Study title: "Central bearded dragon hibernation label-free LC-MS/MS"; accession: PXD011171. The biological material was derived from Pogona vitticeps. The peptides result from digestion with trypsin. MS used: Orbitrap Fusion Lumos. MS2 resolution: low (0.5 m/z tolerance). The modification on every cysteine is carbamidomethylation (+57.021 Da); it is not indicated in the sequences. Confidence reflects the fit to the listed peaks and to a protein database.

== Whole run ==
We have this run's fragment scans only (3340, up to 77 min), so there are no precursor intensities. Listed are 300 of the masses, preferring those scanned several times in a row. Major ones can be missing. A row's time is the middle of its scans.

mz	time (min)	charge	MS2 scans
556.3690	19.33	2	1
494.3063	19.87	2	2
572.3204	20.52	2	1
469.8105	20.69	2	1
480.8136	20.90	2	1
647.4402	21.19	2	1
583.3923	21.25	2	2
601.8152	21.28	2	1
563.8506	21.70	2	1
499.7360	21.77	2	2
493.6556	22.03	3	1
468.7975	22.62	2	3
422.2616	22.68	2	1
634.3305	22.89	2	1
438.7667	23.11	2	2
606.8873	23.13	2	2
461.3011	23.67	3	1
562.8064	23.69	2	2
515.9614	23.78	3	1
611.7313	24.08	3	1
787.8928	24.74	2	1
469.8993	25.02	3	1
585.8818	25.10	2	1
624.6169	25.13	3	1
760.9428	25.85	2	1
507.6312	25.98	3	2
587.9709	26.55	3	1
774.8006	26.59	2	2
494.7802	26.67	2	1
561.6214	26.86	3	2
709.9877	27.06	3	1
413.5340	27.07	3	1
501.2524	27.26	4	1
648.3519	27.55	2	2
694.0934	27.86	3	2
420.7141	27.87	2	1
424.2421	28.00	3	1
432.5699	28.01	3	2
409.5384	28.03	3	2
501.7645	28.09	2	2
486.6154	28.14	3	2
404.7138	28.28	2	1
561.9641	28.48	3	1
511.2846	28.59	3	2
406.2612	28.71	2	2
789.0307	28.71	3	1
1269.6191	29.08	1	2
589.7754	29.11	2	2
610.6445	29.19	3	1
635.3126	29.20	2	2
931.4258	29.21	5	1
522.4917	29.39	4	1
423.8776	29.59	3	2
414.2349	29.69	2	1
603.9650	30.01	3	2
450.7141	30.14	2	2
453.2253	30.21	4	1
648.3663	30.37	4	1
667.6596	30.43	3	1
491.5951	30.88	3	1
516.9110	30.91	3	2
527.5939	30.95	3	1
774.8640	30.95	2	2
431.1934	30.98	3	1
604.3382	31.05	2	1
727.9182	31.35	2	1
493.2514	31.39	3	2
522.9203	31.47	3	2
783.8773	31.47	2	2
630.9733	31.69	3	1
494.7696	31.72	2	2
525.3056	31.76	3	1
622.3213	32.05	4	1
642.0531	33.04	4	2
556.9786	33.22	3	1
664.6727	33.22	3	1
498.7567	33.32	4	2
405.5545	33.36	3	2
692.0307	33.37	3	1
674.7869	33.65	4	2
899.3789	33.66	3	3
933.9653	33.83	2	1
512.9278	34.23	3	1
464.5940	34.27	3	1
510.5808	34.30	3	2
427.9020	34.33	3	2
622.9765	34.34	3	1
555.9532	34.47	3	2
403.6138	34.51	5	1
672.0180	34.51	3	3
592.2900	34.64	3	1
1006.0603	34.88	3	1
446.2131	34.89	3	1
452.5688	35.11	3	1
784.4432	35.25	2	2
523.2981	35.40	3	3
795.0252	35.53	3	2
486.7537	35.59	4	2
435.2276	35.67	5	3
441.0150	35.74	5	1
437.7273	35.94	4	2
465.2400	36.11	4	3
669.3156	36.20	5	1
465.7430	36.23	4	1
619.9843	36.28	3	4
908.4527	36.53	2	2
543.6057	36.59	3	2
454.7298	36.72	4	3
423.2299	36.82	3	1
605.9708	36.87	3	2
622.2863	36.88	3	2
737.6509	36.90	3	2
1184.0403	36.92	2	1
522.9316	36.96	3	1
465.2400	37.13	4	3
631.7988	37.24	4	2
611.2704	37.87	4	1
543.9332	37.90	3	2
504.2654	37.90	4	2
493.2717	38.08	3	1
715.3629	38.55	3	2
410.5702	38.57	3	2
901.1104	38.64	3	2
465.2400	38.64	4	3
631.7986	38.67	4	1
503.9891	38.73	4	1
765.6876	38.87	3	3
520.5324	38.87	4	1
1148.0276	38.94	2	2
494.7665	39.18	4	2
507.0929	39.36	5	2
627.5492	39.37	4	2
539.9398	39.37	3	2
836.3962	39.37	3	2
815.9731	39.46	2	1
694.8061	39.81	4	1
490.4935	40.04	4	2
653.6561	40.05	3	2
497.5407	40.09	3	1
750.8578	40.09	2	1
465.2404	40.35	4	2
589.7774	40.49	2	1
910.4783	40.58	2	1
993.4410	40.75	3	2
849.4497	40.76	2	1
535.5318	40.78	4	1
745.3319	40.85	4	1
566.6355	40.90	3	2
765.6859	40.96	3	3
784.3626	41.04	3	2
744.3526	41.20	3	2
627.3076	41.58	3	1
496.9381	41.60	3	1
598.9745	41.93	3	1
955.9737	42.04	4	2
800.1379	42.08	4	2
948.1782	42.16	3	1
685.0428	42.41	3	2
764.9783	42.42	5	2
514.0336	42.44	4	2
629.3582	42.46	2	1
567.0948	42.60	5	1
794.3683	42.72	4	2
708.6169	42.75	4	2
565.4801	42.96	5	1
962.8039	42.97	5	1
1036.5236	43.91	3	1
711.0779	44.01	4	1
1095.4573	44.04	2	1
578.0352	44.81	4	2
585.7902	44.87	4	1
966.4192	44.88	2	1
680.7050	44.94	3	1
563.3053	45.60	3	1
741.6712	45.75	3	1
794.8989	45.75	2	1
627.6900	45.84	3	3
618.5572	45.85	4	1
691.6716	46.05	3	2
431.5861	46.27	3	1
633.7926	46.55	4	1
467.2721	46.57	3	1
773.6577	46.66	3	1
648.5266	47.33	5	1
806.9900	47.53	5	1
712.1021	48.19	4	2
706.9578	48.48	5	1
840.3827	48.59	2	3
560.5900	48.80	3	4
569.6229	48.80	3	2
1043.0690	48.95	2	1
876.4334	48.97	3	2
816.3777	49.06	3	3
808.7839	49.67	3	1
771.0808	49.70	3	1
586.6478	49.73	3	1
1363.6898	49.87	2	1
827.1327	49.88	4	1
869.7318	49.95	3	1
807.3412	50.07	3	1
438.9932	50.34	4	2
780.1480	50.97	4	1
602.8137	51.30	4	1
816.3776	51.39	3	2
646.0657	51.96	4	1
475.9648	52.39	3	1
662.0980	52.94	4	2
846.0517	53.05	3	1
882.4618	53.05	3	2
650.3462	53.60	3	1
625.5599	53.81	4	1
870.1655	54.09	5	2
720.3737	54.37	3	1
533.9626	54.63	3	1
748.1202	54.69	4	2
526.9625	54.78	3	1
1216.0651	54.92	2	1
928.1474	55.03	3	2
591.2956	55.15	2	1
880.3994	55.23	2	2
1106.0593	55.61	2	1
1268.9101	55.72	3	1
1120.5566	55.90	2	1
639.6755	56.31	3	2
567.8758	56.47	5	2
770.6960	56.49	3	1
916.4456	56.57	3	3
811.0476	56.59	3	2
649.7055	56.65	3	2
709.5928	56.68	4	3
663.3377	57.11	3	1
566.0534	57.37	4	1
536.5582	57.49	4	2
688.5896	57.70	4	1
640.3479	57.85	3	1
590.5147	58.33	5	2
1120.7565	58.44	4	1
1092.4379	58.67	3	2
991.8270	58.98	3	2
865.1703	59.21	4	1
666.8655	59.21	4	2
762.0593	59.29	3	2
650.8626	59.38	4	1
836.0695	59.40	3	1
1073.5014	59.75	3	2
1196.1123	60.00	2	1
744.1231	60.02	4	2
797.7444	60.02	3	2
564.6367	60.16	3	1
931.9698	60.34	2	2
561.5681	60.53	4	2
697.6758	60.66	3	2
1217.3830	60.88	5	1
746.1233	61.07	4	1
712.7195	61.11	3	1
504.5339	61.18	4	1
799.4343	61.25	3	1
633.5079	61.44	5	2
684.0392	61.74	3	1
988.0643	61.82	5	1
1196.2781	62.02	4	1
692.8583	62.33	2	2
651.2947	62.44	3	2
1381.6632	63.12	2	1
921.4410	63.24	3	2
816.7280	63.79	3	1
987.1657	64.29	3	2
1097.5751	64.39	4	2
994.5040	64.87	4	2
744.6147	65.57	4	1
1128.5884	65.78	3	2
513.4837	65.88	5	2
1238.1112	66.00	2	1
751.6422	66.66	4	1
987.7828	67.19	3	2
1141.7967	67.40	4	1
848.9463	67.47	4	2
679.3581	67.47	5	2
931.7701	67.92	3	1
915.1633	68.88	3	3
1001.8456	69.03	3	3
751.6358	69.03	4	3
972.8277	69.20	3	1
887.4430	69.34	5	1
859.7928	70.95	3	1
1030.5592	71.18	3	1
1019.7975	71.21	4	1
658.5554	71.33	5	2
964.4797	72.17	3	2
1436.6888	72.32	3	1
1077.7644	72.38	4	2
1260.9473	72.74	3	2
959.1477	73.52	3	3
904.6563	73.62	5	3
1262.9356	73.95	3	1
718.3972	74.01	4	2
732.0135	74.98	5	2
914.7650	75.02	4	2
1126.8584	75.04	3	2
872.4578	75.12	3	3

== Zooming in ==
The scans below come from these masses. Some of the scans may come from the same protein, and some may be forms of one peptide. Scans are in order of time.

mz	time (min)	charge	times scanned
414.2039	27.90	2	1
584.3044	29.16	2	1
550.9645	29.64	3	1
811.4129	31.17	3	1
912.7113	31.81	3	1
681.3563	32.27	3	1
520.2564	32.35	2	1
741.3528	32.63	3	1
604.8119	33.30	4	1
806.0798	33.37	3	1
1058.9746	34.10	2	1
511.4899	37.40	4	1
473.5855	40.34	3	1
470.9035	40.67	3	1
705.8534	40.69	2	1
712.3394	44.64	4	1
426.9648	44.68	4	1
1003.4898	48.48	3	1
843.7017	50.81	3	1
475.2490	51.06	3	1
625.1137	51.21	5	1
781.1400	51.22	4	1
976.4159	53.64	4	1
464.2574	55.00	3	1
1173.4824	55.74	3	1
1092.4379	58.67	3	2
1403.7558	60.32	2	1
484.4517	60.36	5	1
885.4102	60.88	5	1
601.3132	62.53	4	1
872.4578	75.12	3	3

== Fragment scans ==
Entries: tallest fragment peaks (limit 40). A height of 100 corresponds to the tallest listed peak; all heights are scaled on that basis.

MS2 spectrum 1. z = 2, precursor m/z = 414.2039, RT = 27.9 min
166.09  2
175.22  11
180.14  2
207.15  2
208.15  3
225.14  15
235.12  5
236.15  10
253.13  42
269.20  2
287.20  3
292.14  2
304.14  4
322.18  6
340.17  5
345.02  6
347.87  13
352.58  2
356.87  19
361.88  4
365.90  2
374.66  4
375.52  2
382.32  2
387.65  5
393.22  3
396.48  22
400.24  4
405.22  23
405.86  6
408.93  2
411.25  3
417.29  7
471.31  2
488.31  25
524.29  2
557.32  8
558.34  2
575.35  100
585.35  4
Identified fragments:
175.22: y1
225.14: a2
235.12: b2-H2O
253.13: b2
287.20: y2-NH3
304.14: y2
322.18: b3-H2O
340.17: b3
347.87: y6-H2O²⁺
356.87: y6²⁺
393.22: b4-H2O
400.24: y3-NH3
405.22: parent-H2O²⁺
411.25: b4
417.29: y3
488.31: y4
524.29: b5
557.32: y5-H2O
575.35: y5
Rank 1: DHSALER 0.99
Protein: Myomesin-1 isoform X1 (MYOM1, A0ABM5GB75)

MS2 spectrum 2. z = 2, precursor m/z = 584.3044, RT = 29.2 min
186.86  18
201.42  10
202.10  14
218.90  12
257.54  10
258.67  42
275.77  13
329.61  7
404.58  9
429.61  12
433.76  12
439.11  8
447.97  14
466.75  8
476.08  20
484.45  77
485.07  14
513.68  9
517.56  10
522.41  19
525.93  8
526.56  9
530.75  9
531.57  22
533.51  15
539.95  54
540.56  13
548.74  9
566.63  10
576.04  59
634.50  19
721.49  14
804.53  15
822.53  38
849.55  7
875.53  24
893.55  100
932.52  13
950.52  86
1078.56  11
Identified fragments:
476.08: b9²⁺
533.51: b4
539.95: b10²⁺
634.50: b5
721.49: b6
804.53: b7-H2O
822.53: b7
875.53: b8-H2O
893.55: b8
932.52: b9-H2O
950.52: b9
1078.56: b10
Rank 1: KKFETSTAGQA 0.99
Protein: Troponin I, cardiac muscle (TNNI3, A0ABM5EI20)

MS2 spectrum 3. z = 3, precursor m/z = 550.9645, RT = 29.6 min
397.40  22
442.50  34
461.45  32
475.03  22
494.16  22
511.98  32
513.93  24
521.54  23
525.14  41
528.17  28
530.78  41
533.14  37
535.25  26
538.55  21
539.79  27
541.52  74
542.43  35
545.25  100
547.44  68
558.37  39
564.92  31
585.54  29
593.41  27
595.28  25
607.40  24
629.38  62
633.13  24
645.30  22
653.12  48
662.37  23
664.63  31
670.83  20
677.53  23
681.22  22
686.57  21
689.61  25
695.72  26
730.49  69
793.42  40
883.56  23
Identified fragments:
397.40: b7²⁺
461.45: b8²⁺
511.98: b9²⁺
513.93: y10-H2O²⁺
538.55: b10-H2O²⁺
545.25: parent-H2O³⁺
547.44: b10²⁺
558.37: y5
607.40: b5
629.38: y6
689.61: b13²⁺
730.49: y7
793.42: b7
Rank 1: NRHAQGEKTAGINVR 0.99
Protein: T-complex protein 1 subunit delta (CCT4, A0A6J0TJ35)

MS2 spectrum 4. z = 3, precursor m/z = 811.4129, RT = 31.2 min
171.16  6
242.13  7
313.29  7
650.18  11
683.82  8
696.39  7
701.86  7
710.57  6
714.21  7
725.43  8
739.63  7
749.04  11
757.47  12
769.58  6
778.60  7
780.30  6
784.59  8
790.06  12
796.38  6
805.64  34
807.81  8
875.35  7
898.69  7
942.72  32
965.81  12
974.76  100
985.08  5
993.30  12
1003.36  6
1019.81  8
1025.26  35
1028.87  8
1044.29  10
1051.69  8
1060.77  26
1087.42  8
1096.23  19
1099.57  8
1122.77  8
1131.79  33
Identified fragments:
171.16: b2
242.13: b3
313.29: b4
650.18: y18³⁺
683.82: y19³⁺
749.04: b16-H2O²⁺ or y22-H2O³⁺
796.38: y14²⁺
805.64: parent-H2O³⁺
965.81: y18-H2O²⁺ or y18-NH3²⁺
974.76: y18²⁺
1025.26: y19²⁺
1051.69: y20-H2O²⁺
1060.77: y20²⁺
1087.42: y21-H2O²⁺ or y21-NH3²⁺
1096.23: y21²⁺
1122.77: y22-H2O²⁺
1131.79: y22²⁺
Rank 1: AVAAATPTASEQQSSNGPVKKSM(+15.99)R 0.90
Protein: Beta-sarcoglycan (SGCB, A0A6J0TPS2)

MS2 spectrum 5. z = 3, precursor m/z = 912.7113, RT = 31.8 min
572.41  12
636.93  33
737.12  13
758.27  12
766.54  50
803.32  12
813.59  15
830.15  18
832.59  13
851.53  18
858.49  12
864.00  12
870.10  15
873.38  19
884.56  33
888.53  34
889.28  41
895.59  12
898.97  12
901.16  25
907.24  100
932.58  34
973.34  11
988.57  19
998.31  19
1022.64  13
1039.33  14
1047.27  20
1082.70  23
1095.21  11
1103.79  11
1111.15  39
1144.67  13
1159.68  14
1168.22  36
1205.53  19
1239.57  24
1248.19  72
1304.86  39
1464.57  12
Identified fragments:
572.41: y9²⁺
636.93: y10²⁺
758.27: b7
766.54: y13²⁺
832.59: y22³⁺ or b16-NH3²⁺
870.10: y23³⁺
873.38: b8
889.28: b17²⁺
932.58: y16²⁺
1047.27: y18²⁺
1082.70: y19²⁺
1111.15: y20²⁺
1168.22: y21²⁺
1205.53: b11
1248.19: y22²⁺
1304.86: y23²⁺
1464.57: b14
Rank 1: KLCNGANDCGDGSDESPEQNCRPR 0.99
Protein: Low-density lipoprotein receptor-related protein 4 isoform X1 (LRP4, A0A6J0U1T6)

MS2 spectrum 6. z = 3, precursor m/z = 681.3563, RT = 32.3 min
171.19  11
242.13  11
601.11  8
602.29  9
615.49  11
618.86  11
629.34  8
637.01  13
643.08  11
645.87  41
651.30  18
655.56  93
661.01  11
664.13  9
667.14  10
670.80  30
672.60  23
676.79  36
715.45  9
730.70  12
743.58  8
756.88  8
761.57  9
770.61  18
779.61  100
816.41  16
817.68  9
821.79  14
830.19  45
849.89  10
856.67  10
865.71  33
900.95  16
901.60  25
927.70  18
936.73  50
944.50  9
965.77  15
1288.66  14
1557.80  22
Compared with scan 4, the neutral mass is about 390.17 Da lighter. Shared peaks include scan 4's b2 and b3. Moved by the same mass, divided by the ion's charge: scan 4's y18²⁺ to 779.61 (y15²⁺ here), y19²⁺ to 830.19 (y16²⁺ here), y20²⁺ to 865.71 (y17²⁺ here), y21²⁺ to 900.95 (y18²⁺ here), y22²⁺ to 936.73 (y19²⁺ here).
Identified fragments:
171.19: b2
242.13: b3
601.11: y18³⁺ or y11²⁺
730.70: y14²⁺
770.61: y15-H2O²⁺
779.61: y15²⁺
816.41: y8
830.19: y16²⁺
856.67: y17-H2O²⁺
865.71: y17²⁺
900.95: y18²⁺
936.73: y19²⁺
944.50: y9
1288.66: y12
1557.80: y15
Rank 1: AVAAATPTASEQQSSNGPVKK 0.99
Protein: Beta-sarcoglycan (SGCB, A0A6J0TPS2)

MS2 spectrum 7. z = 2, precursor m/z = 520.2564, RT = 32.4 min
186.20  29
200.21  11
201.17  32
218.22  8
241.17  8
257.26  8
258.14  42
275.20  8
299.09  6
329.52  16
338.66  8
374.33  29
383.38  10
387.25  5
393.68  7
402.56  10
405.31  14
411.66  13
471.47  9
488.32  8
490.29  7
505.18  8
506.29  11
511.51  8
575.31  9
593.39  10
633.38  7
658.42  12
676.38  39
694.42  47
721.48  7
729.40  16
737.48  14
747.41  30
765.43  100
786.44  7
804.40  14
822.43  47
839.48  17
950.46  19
Against scan 2, this peptide measures about 128.10 Da lighter. Moved by the same mass: that scan's b4 to 405.31 (b3 here), b5 to 506.29 (b4 here), b6 to 593.39 (b5 here), b7 to 694.42 (b6 here), b8 to 765.43 (b7 here).
Identified fragments:
200.21: y2-H2O
201.17: y2-NH3
218.22: y2
257.26: y3-H2O
258.14: b2-H2O or y3-NH3
275.20: y3
383.38: b7²⁺
387.25: b3-H2O
405.31: b3
488.32: b4-H2O
506.29: b4
511.51: parent-H2O²⁺
575.31: b5-H2O
593.39: b5
676.38: b6-H2O
694.42: b6
737.48: a7
747.41: b7-H2O or y8-NH3
765.43: b7
804.40: b8-H2O
822.43: b8
950.46: b9
Rank 1: KFETSTAGQA 0.99
Protein: Troponin I, cardiac muscle (TNNI3, A0ABM5EI20)

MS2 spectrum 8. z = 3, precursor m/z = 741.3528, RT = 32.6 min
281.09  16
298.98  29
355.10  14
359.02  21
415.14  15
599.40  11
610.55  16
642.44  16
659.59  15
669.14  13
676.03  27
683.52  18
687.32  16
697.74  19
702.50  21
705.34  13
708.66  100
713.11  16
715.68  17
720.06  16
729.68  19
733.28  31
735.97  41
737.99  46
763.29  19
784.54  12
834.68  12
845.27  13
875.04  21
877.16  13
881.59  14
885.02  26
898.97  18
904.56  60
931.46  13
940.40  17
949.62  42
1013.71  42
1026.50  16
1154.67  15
Identified fragments:
708.66: b13²⁺ or y19³⁺
763.29: y14²⁺
885.02: y16²⁺
904.56: y8
931.46: b17²⁺
949.62: y17²⁺
1013.71: y18²⁺
Rank 1: VPKEEDGKSTSCPTCQGLTK 0.90
Protein: Tripartite motif-containing protein 72 (TRIM72, A0A6J0UQD9)

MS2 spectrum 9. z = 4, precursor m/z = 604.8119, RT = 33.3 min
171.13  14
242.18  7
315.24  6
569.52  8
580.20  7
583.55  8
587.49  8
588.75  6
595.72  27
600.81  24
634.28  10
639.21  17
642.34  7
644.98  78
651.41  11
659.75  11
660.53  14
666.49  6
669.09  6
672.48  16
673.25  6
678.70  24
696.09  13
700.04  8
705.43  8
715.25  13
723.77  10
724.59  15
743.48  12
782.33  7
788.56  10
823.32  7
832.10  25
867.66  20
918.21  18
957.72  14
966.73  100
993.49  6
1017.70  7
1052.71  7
Relative to scan 4, this peptide measures about 16.00 Da lighter. The peaks in common include scan 4's b2 and b3. Moved by the same mass, divided by the ion's charge: scan 4's y14²⁺ to 788.56, y18²⁺ to 966.73, y18³⁺ to 644.98, y19³⁺ to 678.70, y20²⁺ to 1052.71.
Identified fragments:
171.13: b2
242.18: b3
595.72: y11²⁺
644.98: y18³⁺
659.75: y12²⁺
678.70: y19³⁺
723.77: y13²⁺
788.56: y14²⁺
832.10: y15²⁺
867.66: y16²⁺
918.21: y17²⁺
957.72: y18-H2O²⁺
966.73: y18²⁺
1052.71: y20²⁺
Rank 1: AVAAATPTASEQQSSNGPVKKSMR 0.99
Protein: Beta-sarcoglycan (SGCB, A0A6J0TPS2)

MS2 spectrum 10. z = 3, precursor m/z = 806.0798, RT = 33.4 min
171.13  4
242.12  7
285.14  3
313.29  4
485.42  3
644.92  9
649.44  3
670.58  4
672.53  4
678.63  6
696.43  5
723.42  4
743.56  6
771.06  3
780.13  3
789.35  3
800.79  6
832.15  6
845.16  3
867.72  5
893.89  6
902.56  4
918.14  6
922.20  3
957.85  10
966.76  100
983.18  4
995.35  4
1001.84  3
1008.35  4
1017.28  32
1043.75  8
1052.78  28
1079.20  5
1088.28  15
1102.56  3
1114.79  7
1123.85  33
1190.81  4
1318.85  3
Same neutral mass as scan 9, in a different charge state and at about the same time. The peaks in common include scan 9's b3, y15²⁺, y16²⁺, y17²⁺, y18²⁺, y18³⁺, y19³⁺ and y20²⁺.
Identified fragments:
171.13: b2
242.12: b3
313.29: b4
485.42: b6
644.92: y18³⁺
649.44: y5
678.63: y19³⁺
832.15: y15²⁺
867.72: y16²⁺
902.56: y8
918.14: y17²⁺
957.85: y18-H2O²⁺ or y18-NH3²⁺
966.76: y18²⁺
1017.28: y19²⁺
1043.75: y20-H2O²⁺
1052.78: y20²⁺
1079.20: y21-H2O²⁺
1088.28: y21²⁺
1123.85: y22²⁺
1190.81: y11
1318.85: y12
Rank 1: AVAAATPTASEQQSSNGPVKKSMR 0.99
Protein: Beta-sarcoglycan (SGCB, A0A6J0TPS2)

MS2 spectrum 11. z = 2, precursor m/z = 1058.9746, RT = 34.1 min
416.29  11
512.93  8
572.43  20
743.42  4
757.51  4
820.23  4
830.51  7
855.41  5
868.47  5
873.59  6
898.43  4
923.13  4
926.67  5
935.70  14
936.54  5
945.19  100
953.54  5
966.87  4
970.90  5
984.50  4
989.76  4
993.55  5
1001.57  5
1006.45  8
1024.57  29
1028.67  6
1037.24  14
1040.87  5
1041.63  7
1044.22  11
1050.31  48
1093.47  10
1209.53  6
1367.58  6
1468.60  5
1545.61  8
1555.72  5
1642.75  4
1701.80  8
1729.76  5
Identified fragments:
416.29: y4
572.43: y5
743.42: y14²⁺
757.51: y7-NH3
830.51: y16²⁺
873.59: b10-H2O
945.19: y19²⁺
993.55: y20-H2O²⁺
1006.45: y9-H2O
1024.57: y9
1050.31: parent-H2O²⁺
1093.47: b12
1209.53: y11-NH3
1367.58: y13-NH3
1468.60: y14-NH3
1545.61: b16
1555.72: y15-NH3
1642.75: y16-NH3
1701.80: b17
1729.76: y17-NH3
Rank 1: LDAASSSTGTSDSYSDRPSGR 0.90
Protein: Protein phosphatase 1 regulatory subunit (PPP1R12B, A0A6J0SPH2)

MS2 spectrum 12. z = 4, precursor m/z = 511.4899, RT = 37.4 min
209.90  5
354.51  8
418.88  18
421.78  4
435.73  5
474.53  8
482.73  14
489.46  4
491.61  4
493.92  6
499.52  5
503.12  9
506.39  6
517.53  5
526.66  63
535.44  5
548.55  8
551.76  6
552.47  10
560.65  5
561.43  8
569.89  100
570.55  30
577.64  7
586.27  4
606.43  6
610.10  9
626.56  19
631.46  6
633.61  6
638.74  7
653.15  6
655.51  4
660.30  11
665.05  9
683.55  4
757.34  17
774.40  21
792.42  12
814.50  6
Identified fragments:
418.88: y7²⁺
482.73: y8²⁺
526.66: y9²⁺
569.89: y10²⁺
626.56: y11²⁺
683.55: y12²⁺
757.34: y13²⁺
774.40: b7-H2O
792.42: b7
814.50: y14²⁺
Rank 1: ESAKDFNISSQESSDSRR 0.99
Protein: Cytochrome b-c1 complex subunit Rieske, mitochondrial (UQCRFS1, A0A6J0V2W8)

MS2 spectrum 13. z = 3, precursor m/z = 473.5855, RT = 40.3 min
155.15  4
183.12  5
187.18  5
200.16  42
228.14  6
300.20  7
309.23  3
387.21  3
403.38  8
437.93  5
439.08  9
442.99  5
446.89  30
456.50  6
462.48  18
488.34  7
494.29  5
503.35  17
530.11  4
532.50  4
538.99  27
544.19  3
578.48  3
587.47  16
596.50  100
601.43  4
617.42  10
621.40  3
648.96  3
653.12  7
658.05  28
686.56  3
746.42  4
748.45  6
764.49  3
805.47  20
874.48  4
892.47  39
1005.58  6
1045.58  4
Identified fragments:
200.16: a2
228.14: b2
309.23: y5²⁺
403.38: y7²⁺
446.89: y8²⁺
488.34: y4
503.35: y9²⁺
538.99: y10²⁺
587.47: y11-H2O²⁺
596.50: y11²⁺
617.42: y5
653.12: y12²⁺
748.45: y6
805.47: y7
874.48: y8-H2O
892.47: y8
1005.58: y9
Rank 1: NIDALSGMEGRKK 0.99
Protein: Troponin I, cardiac muscle (TNNI3, A0ABM5EI20)

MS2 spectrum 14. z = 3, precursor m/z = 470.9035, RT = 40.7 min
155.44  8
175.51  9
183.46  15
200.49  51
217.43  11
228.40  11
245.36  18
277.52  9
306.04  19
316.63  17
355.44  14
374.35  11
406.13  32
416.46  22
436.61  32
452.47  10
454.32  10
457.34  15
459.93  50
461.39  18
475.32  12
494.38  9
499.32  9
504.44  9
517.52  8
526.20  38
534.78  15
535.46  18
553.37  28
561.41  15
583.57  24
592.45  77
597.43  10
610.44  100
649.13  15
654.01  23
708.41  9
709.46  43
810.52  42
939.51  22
Identified fragments:
355.44: y6²⁺
406.13: y7²⁺
454.32: b4-H2O
461.39: y8-H2O²⁺
534.78: y9²⁺
553.37: y4
592.45: y10²⁺
610.44: y5
649.13: y11²⁺
709.46: y6
810.52: y7
939.51: y8
Rank 1: NLDEETVGHQLR 0.99
Protein: Protein phosphatase 1 regulatory subunit (PPP1R12B, A0A6J0SPH2)

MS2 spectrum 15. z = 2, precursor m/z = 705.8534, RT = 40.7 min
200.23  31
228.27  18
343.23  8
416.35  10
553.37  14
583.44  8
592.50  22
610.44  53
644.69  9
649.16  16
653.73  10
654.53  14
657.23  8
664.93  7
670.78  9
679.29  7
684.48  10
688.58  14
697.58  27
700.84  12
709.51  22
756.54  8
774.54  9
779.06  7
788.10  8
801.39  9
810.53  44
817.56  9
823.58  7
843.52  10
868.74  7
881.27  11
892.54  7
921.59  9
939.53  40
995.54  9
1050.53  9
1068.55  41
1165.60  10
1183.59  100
Same neutral mass as scan 14, in a different charge state and at about the same time. Recurring here: that scan's y4, y5, y6, y7, y8, y10²⁺ and y11²⁺.
Identified fragments:
200.23: a2
228.27: b2
343.23: b3
416.35: y3
553.37: y4
592.50: y10²⁺
610.44: y5
649.16: y11²⁺
709.51: y6
801.39: b7
810.53: y7
921.59: y8-H2O
939.53: y8
995.54: b9
1050.53: y9-H2O
1068.55: y9
1165.60: y10-H2O
1183.59: y10
Rank 1: NLDEETVGHQLR 0.99
Protein: Protein phosphatase 1 regulatory subunit (PPP1R12B, A0A6J0SPH2)

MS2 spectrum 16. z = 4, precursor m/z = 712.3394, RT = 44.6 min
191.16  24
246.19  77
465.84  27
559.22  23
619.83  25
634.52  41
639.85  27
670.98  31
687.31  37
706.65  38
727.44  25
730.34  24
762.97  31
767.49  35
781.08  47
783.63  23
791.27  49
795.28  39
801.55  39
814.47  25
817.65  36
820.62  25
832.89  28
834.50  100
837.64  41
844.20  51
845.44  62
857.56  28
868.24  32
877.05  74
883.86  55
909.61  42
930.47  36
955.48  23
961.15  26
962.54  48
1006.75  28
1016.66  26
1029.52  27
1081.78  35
Identified fragments:
191.16: a2
246.19: y2
465.84: b8²⁺
559.22: y5
639.85: y16³⁺
687.31: y6
767.49: y19³⁺
781.08: y13²⁺
834.50: y7
845.44: y14²⁺
877.05: y22³⁺
909.61: y15²⁺
930.47: b8
962.54: y8
1016.66: y17²⁺
1029.52: b9
Rank 1: SMVKTHMDVKENMESHQFQVVDAR 0.99
Protein: Sulfurtransferase (MPST, A0A6J0T3Y8)

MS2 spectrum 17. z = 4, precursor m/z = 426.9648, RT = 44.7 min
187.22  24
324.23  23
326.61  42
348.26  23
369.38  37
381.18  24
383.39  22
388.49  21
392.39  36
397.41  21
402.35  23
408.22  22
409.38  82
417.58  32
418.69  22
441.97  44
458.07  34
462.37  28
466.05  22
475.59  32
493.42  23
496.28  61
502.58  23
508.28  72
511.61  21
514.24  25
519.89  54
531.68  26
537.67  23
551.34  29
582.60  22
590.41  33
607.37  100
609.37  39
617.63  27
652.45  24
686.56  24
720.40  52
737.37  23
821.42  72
Identified fragments:
348.26: y3
402.35: y7-H2O²⁺
458.07: y12³⁺
475.59: y8²⁺
493.42: b9²⁺
508.28: y4
531.68: y9²⁺
607.37: y5
686.56: y12²⁺
720.40: y6
821.42: y7
Rank 1: FDAHGDIKTIVCNSK 0.99
Protein: Galectin (LGALS1, A0A6J0T442)

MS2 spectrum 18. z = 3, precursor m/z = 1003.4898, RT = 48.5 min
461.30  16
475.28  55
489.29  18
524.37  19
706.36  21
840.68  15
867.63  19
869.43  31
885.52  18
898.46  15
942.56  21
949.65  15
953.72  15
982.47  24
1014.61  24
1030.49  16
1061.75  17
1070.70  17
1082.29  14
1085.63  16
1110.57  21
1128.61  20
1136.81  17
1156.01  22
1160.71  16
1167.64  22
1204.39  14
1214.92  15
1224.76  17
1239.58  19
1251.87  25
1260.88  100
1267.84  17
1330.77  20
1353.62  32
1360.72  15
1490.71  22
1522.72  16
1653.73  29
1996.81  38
Identified fragments:
461.30: a4
475.28: y4
489.29: b4
706.36: y6
869.43: y7
885.52: b15²⁺
982.47: y8
1061.75: b18-H2O²⁺
1070.70: b18²⁺
1110.57: y9
1156.01: y19²⁺
1239.58: y10
1251.87: y21-H2O²⁺
1260.88: y21²⁺
1267.84: b21²⁺
1353.62: y11
1360.72: y23²⁺
1490.71: y12
1653.73: y13
1996.81: y16
Rank 1: KCSIPLANKPFVYHNEQIYCAPCAK 0.99
Protein: Four and a half LIM domains protein 1 (FHL1, A0A6J0V5X6)

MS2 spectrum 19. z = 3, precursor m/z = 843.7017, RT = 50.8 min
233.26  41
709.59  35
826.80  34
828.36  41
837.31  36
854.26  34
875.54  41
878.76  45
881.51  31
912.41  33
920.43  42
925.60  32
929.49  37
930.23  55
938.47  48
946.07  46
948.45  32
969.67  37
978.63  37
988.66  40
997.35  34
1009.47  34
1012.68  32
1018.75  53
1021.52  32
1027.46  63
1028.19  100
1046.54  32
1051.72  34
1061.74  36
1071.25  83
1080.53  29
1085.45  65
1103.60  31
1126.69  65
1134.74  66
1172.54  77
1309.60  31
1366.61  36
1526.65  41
Identified fragments:
233.26: a2
828.36: y13²⁺
878.76: y14²⁺
929.49: y15²⁺
938.47: y7
1027.46: y17²⁺
1071.25: y18²⁺
1085.45: y8
1134.74: b19²⁺
1172.54: y9
1309.60: y10
1366.61: y11
1526.65: y12
Rank 1: LFQSPVTTECGHSFCQDCLSR 0.99
Protein: Tripartite motif-containing protein 72 (TRIM72, A0A6J0UQD9)

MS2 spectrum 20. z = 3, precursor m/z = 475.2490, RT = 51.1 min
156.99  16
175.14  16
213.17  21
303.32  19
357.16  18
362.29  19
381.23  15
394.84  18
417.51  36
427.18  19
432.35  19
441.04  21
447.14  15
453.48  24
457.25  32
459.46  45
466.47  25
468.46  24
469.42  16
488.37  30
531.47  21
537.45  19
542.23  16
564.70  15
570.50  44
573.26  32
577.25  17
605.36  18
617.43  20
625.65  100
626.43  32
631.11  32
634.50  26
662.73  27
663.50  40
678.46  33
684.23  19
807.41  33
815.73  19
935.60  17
Identified fragments:
175.14: y1
303.32: y2
432.35: y3
459.46: y7-H2O²⁺
468.46: y7²⁺
531.47: y4
542.23: y8²⁺
570.50: y9²⁺
617.43: b6
625.65: b11²⁺
634.50: y10²⁺
678.46: y5
684.23: y11²⁺
807.41: y6
935.60: y7
Rank 1: GVQGFQEFVEKR 0.99
Protein: Constitutive coactivator of PPAR-gamma-like protein 2 isoform X1 (FAM120C, A0A6J0TJX1)

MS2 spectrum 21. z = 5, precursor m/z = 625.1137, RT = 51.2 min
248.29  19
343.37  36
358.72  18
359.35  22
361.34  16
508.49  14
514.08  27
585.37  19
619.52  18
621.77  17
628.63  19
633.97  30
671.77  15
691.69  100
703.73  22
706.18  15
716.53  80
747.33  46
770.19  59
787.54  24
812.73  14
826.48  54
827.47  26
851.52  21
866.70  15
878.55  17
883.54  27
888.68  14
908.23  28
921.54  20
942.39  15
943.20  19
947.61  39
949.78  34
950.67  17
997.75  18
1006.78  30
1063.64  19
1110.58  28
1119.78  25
Identified fragments:
248.29: b2
358.72: y6²⁺
361.34: b3
619.52: y5
621.77: parent-H2O⁵⁺
633.97: b16³⁺
671.77: b17³⁺
716.53: y6
787.54: y7
812.73: b14-H2O²⁺
851.52: y21³⁺
866.70: y14²⁺
921.54: y23³⁺
947.61: y8
949.78: b16²⁺
997.75: y16²⁺ or b17-H2O²⁺
1006.78: b17²⁺
1119.78: y18²⁺
Rank 1: CSIPLANKPFVYHNEQIYCAPCAKKL 0.99
Protein: Four and a half LIM domains protein 1 (FHL1, A0A6J0V5X6)

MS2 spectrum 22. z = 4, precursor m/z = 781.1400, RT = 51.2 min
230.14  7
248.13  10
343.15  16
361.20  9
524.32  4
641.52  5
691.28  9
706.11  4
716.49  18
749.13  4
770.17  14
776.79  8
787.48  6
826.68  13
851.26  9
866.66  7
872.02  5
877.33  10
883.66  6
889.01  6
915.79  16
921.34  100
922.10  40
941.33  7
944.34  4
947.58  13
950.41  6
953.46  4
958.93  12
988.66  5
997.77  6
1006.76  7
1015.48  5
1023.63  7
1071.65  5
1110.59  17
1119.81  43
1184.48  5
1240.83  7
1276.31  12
The same neutral mass as scan 21, at another charge and at about the same time. Recurring here: that scan's b17²⁺, y6, y7, y8, y14²⁺, y18²⁺, y21³⁺ and y23³⁺.
Identified fragments:
248.13: b2
343.15: b3-H2O
361.20: b3
716.49: y6
776.79: parent-H2O⁴⁺
787.48: y7
851.26: y21³⁺
866.66: y14²⁺
877.33: b15-H2O²⁺ or b15-NH3²⁺
921.34: y23³⁺
947.58: y8
958.93: y24³⁺
988.66: y16-H2O²⁺
1006.76: b17²⁺
1110.59: y9
1119.81: y18²⁺
1240.83: y20²⁺
1276.31: y21²⁺
Rank 1: CSIPLANKPFVYHNEQIYCAPCAKKL 0.99
Protein: Four and a half LIM domains protein 1 (FHL1, A0A6J0V5X6)

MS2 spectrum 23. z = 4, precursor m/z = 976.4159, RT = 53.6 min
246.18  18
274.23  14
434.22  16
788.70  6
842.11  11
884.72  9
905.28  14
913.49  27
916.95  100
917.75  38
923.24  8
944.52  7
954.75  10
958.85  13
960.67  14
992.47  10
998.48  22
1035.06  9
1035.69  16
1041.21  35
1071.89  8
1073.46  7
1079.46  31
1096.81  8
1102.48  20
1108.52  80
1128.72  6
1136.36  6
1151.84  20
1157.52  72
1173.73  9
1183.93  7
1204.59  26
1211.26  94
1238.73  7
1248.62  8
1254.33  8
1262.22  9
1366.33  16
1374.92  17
Identified fragments:
246.18: a2
274.23: y2 or b2
434.22: b3
788.70: y18³⁺
842.11: y19³⁺
884.72: y20³⁺
913.49: y14²⁺
916.95: y21³⁺
1041.21: y24³⁺
1079.46: y25³⁺
1096.81: b17²⁺
1102.48: y17²⁺ or y26-H2O³⁺
1108.52: y26³⁺
1157.52: y27³⁺
1248.62: y29³⁺
1262.22: y19²⁺
1374.92: y21²⁺
Rank 1: CLCFSDENEPQCCMMDNWRPCQPLKSREVR 0.90
Protein: Carbonic anhydrase (LOC110086873, A0A6J0UUZ8)

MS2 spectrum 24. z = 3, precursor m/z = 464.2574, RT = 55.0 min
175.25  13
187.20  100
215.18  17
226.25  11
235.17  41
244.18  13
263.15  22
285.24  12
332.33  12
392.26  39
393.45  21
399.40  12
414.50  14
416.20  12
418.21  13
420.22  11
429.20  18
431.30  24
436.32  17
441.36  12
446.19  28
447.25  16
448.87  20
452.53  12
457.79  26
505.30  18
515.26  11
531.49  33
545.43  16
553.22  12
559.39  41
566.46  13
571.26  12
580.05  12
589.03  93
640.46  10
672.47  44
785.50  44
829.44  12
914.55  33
Identified fragments:
187.20: a2
215.18: b2
332.33: y3
431.30: y4
448.87: y8-H2O²⁺
457.79: y8²⁺
531.49: y9²⁺
559.39: y5
580.05: y10-H2O²⁺
589.03: y10²⁺
672.47: y6
785.50: y7
914.55: y8
Rank 1: DVDFELIKVQGK 0.99
Protein: T-complex protein 1 subunit epsilon (CCT5, A0A6J0V848)

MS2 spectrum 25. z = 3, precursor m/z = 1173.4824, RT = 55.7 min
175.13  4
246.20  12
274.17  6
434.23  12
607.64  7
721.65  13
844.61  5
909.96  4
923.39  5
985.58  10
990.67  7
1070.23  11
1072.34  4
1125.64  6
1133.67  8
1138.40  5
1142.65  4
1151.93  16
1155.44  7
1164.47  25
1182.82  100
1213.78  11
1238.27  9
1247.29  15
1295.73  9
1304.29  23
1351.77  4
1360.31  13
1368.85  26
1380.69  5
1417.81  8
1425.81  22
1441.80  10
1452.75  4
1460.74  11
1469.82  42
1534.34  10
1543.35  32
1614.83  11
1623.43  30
Against scan 23, the neutral mass is about 384.21 Da lighter. Shared peaks include scan 23's b3. Shifted by that mass, divided by the ion's charge: that scan's y14²⁺ to 721.65 (y11²⁺ here), y19²⁺ to 1070.23 (y16²⁺ here), y21²⁺ to 1182.82 (y18²⁺ here).
Identified fragments:
175.13: y1
246.20: a2
274.17: b2
434.23: b3
721.65: y11²⁺
844.61: y13²⁺
909.96: y14²⁺
985.58: y8
1070.23: y16²⁺
1138.40: b9-NH3
1155.44: b9
1182.82: y18²⁺
1238.27: y19-H2O²⁺
1247.29: y19²⁺
1304.29: y20²⁺
1368.85: y21²⁺
1380.69: b11
1441.80: y11
1469.82: y23²⁺
1534.34: y24-H2O²⁺
1543.35: y24²⁺
1623.43: y25²⁺
Rank 1: CLCFSDENEPQCCMMDNWRPCQPLKSR 0.99
Protein: Carbonic anhydrase (LOC110086873, A0A6J0UUZ8)

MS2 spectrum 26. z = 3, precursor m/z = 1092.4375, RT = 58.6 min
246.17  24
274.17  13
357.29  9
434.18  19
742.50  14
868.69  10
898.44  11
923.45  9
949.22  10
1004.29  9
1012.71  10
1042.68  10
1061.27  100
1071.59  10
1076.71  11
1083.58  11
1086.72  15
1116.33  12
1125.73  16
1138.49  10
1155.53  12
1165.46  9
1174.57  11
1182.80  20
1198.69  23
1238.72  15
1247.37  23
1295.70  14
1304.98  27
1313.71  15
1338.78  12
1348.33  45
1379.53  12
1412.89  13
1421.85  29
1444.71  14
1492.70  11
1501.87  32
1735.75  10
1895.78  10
Against scan 25, the neutral mass is about 243.13 Da lighter. The peaks in common include that scan's b2, b3 and b9. Moved by the same mass, divided by the ion's charge: scan 25's y8 to 742.50 (y6 here), y11 to 1198.69 (y9 here), y18²⁺ to 1061.27 (y16²⁺ here), y19²⁺ to 1125.73 (y17²⁺ here), y20²⁺ to 1182.80 (y18²⁺ here).
Identified fragments:
246.17: a2
274.17: b2
357.29: y3
434.18: b3
742.50: y6
868.69: y13²⁺
898.44: y7
1012.71: y15²⁺
1061.27: y16²⁺
1086.72: parent-H2O³⁺
1125.73: y17²⁺
1138.49: b9-NH3
1155.53: b9
1182.80: y18²⁺
1198.69: y9
1247.37: y19²⁺
1295.70: y10-H2O or y20-H2O²⁺
1304.98: y20²⁺
1313.71: y10
1348.33: y21²⁺
1421.85: y22²⁺
1444.71: y11
1492.70: y23-H2O²⁺
1501.87: y23²⁺
1735.75: y13
1895.78: y14
Rank 1: CLCFSDENEPQCCMMDNWRPCQPLK 0.99
Protein: Carbonic anhydrase (LOC110086873, A0A6J0UUZ8)

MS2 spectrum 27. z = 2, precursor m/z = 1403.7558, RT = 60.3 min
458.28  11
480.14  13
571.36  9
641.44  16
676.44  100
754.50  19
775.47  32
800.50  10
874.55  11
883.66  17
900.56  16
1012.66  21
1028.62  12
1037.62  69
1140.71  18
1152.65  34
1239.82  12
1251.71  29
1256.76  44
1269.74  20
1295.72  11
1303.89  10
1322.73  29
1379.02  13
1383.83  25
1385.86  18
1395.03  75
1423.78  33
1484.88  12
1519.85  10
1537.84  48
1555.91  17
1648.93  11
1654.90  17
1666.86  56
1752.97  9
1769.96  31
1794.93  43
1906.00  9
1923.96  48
Identified fragments:
480.14: y4
641.44: b6
676.44: y6
754.50: b7
775.47: y7
874.55: y8
883.66: b8
1012.66: b9
1037.62: y9
1140.71: b10
1152.65: y10
1251.71: y11 or b11-H2O
1269.74: b11
1322.73: y12
1383.83: b12
1395.03: parent-H2O²⁺
1423.78: y13
1484.88: b13
1519.85: y14-H2O
1537.84: y14
1555.91: b14
1648.93: y15-H2O
1654.90: b15
1666.86: y15
1752.97: b16-NH3
1769.96: b16
1794.93: y16
1906.00: y17-H2O
1923.96: y17
Rank 1: AKQSLLLEEKENTAVDYVVPVFTGR 0.99
Protein: Myomesin-1 isoform X1 (MYOM1, A0ABM5GB75)

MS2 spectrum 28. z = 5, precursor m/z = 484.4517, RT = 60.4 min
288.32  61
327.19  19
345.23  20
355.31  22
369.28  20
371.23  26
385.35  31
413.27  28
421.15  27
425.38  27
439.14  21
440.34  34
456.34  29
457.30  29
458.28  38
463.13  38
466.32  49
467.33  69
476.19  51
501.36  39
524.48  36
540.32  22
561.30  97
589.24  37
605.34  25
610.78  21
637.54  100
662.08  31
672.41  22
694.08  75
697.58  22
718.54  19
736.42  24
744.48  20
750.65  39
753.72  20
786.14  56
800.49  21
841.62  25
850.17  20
Identified fragments:
288.32: y2
458.28: b5
463.13: y12³⁺
524.48: y14³⁺
589.24: b6
637.54: y11²⁺ or y5
694.08: y12²⁺
736.42: y6
750.65: y13²⁺
786.14: y14²⁺
850.17: y15²⁺
Rank 1: LSADAMMQALLGSKHKVSM(+15.99)DLR 0.99
Protein: Troponin I, cardiac muscle (TNNI3, A0ABM5EI20)

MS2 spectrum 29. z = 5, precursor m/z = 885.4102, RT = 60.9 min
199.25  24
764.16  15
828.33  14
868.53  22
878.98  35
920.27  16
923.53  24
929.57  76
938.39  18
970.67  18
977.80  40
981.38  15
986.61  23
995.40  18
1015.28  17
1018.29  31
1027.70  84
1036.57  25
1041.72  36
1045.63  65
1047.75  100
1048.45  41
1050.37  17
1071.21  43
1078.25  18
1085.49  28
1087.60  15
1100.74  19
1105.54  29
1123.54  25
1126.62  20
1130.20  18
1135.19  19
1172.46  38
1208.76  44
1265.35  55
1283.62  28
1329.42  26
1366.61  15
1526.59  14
Against scan 19, this peptide measures about 1893.93 Da heavier. Recurring here: that scan's y9, y11, y12, y13²⁺, y14²⁺, y15²⁺, y17²⁺ and y18²⁺.
Identified fragments:
199.25: a2
764.16: y12²⁺
828.33: y13²⁺
878.98: y14²⁺
923.53: b8
929.57: y15²⁺
938.39: y7
977.80: y24³⁺
1015.28: y25³⁺
1027.70: y17²⁺
1036.57: b9
1047.75: y26³⁺
1071.21: y18²⁺
1078.25: b18²⁺
1085.49: y8
1105.54: b10-H2O
1123.54: b10
1130.20: y28³⁺
1135.19: y19²⁺
1172.46: y9
1208.76: y20²⁺
1265.35: y21²⁺
1283.62: b11
1329.42: y22²⁺
1366.61: y11
1526.59: y12
Rank 1: LIQGMHQDLSCPICLKLFQSPVTTECGHSFCQDCLSR 0.99
Protein: Tripartite motif-containing protein 72 (TRIM72, A0A6J0UQD9)

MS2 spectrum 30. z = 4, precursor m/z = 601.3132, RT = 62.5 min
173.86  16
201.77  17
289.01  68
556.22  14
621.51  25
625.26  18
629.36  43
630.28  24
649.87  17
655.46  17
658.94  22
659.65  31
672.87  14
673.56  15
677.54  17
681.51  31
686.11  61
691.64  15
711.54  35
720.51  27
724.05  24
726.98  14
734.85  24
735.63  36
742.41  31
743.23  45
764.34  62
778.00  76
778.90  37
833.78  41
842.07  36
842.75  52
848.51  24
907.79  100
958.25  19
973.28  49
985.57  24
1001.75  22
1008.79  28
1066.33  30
Identified fragments:
621.51: y5
629.36: y11²⁺
672.87: y18³⁺
686.11: y12²⁺
720.51: y6 or b7
734.85: y20³⁺
742.41: y13²⁺
778.00: b15²⁺ or y14²⁺
842.07: y15²⁺ or b16²⁺
848.51: y7 or b8
907.79: y16²⁺
973.28: y17²⁺
985.57: y8
1008.79: y18²⁺
1066.33: y19²⁺
Rank 1: LSADAMMQALLGSKHKVSMDLR 0.99
Protein: Troponin I, cardiac muscle (TNNI3, A0ABM5EI20)

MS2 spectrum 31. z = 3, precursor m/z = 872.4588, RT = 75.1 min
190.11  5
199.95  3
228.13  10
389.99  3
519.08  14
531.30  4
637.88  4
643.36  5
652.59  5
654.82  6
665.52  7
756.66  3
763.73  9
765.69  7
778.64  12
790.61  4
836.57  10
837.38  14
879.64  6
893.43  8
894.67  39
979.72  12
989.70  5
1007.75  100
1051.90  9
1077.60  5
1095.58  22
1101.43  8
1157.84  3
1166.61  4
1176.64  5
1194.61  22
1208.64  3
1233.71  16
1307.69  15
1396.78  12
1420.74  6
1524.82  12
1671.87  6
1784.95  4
Identified fragments:
652.59: b7
765.69: b8
836.57: b15²⁺
894.67: b9
979.72: a10
989.70: b10-H2O
1007.75: b10
1051.90: b19²⁺
1101.43: b20²⁺
1157.84: b21²⁺
1233.71: b12
1396.78: b13
1524.82: b14
1671.87: b15
1784.95: b16
Rank 1: KGPAPSNLEIPEYQFISDDVILLG 0.99
Protein: Cytochrome b-c1 complex subunit Rieske, mitochondrial (UQCRFS1, A0A6J0V2W8)

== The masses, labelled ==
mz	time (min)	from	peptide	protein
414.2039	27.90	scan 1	DHSALER	MYOM1
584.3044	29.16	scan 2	KKFETSTAGQA	TNNI3
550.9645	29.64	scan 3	NRHAQGEKTAGINVR	CCT4
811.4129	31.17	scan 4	AVAAATPTASEQQSSNGPVKKSM(+15.99)R	SGCB
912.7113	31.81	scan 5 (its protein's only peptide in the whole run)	KLCNGANDCGDGSDESPEQNCRPR	LRP4 (rests on one peptide)
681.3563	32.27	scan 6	AVAAATPTASEQQSSNGPVKK	SGCB
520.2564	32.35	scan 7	KFETSTAGQA	TNNI3
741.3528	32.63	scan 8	VPKEEDGKSTSCPTCQGLTK	TRIM72
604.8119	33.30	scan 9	AVAAATPTASEQQSSNGPVKKSMR	SGCB
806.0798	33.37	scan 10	AVAAATPTASEQQSSNGPVKKSMR	SGCB
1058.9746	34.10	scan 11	LDAASSSTGTSDSYSDRPSGR	PPP1R12B
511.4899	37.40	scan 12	ESAKDFNISSQESSDSRR	UQCRFS1
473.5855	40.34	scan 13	NIDALSGMEGRKK	TNNI3
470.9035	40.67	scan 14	NLDEETVGHQLR	PPP1R12B
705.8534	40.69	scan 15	NLDEETVGHQLR	PPP1R12B
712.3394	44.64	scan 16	SMVKTHMDVKENMESHQFQVVDAR	MPST
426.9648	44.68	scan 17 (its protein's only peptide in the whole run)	FDAHGDIKTIVCNSK	LGALS1 (rests on one peptide)
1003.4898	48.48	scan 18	KCSIPLANKPFVYHNEQIYCAPCAK	FHL1
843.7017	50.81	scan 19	LFQSPVTTECGHSFCQDCLSR	TRIM72
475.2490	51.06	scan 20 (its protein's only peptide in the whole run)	GVQGFQEFVEKR	FAM120C (rests on one peptide)
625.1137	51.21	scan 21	CSIPLANKPFVYHNEQIYCAPCAKKL	FHL1
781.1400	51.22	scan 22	CSIPLANKPFVYHNEQIYCAPCAKKL	FHL1
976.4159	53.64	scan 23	CLCFSDENEPQCCMMDNWRPCQPLKSREVR	Carbonic anhydrase (A0A6J0UUZ8)
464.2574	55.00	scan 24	DVDFELIKVQGK	CCT5
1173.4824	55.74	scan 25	CLCFSDENEPQCCMMDNWRPCQPLKSR	Carbonic anhydrase (A0A6J0UUZ8)
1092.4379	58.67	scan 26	CLCFSDENEPQCCMMDNWRPCQPLK	Carbonic anhydrase (A0A6J0UUZ8)
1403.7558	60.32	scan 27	AKQSLLLEEKENTAVDYVVPVFTGR	MYOM1
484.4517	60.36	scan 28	LSADAMMQALLGSKHKVSM(+15.99)DLR	TNNI3
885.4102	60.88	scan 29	LIQGMHQDLSCPICLKLFQSPVTTECGHSFCQDCLSR	TRIM72
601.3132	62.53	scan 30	LSADAMMQALLGSKHKVSMDLR	TNNI3
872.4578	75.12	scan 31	KGPAPSNLEIPEYQFISDDVILLG	UQCRFS1

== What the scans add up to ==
- Scans 1 and 27: 2 peptides of Myomesin-1 isoform X1 (MYOM1, A0ABM5GB75). These scans cover residues 138-162 and 904-910 of its 1745 residues.
- Scans 2, 7, 13, 28 and 30: 4 peptides of Troponin I, cardiac muscle (TNNI3, A0ABM5EI20). These scans cover residues 183-204 and 228-250 of its 250 residues.
- Scans 4, 6, 9 and 10: 2 peptides of Beta-sarcoglycan (SGCB, A0A6J0TPS2). These scans cover residues 2-25 of its 320 residues.
- Scans 8, 19 and 29: 3 peptides of Tripartite motif-containing protein 72 (TRIM72, A0A6J0UQD9). These scans cover residues 8-64 of its 478 residues.
- Scans 11, 14 and 15: 2 peptides of Protein phosphatase 1 regulatory subunit (PPP1R12B, A0A6J0SPH2). These scans cover residues 763-774 and 886-906 of its 1048 residues.
- Scans 12 and 31: 2 peptides of Cytochrome b-c1 complex subunit Rieske, mitochondrial (UQCRFS1, A0A6J0V2W8). These scans cover residues 86-103 and 243-266 of its 266 residues.
- Scans 18, 21 and 22: 2 peptides of Four and a half LIM domains protein 1 (FHL1, A0A6J0V5X6). These scans cover residues 271-297 of its 297 residues.
- Scans 23, 25 and 26: 3 peptides of Carbonic anhydrase (LOC110086873, A0A6J0UUZ8). These scans cover residues 227-256 of its 260 residues.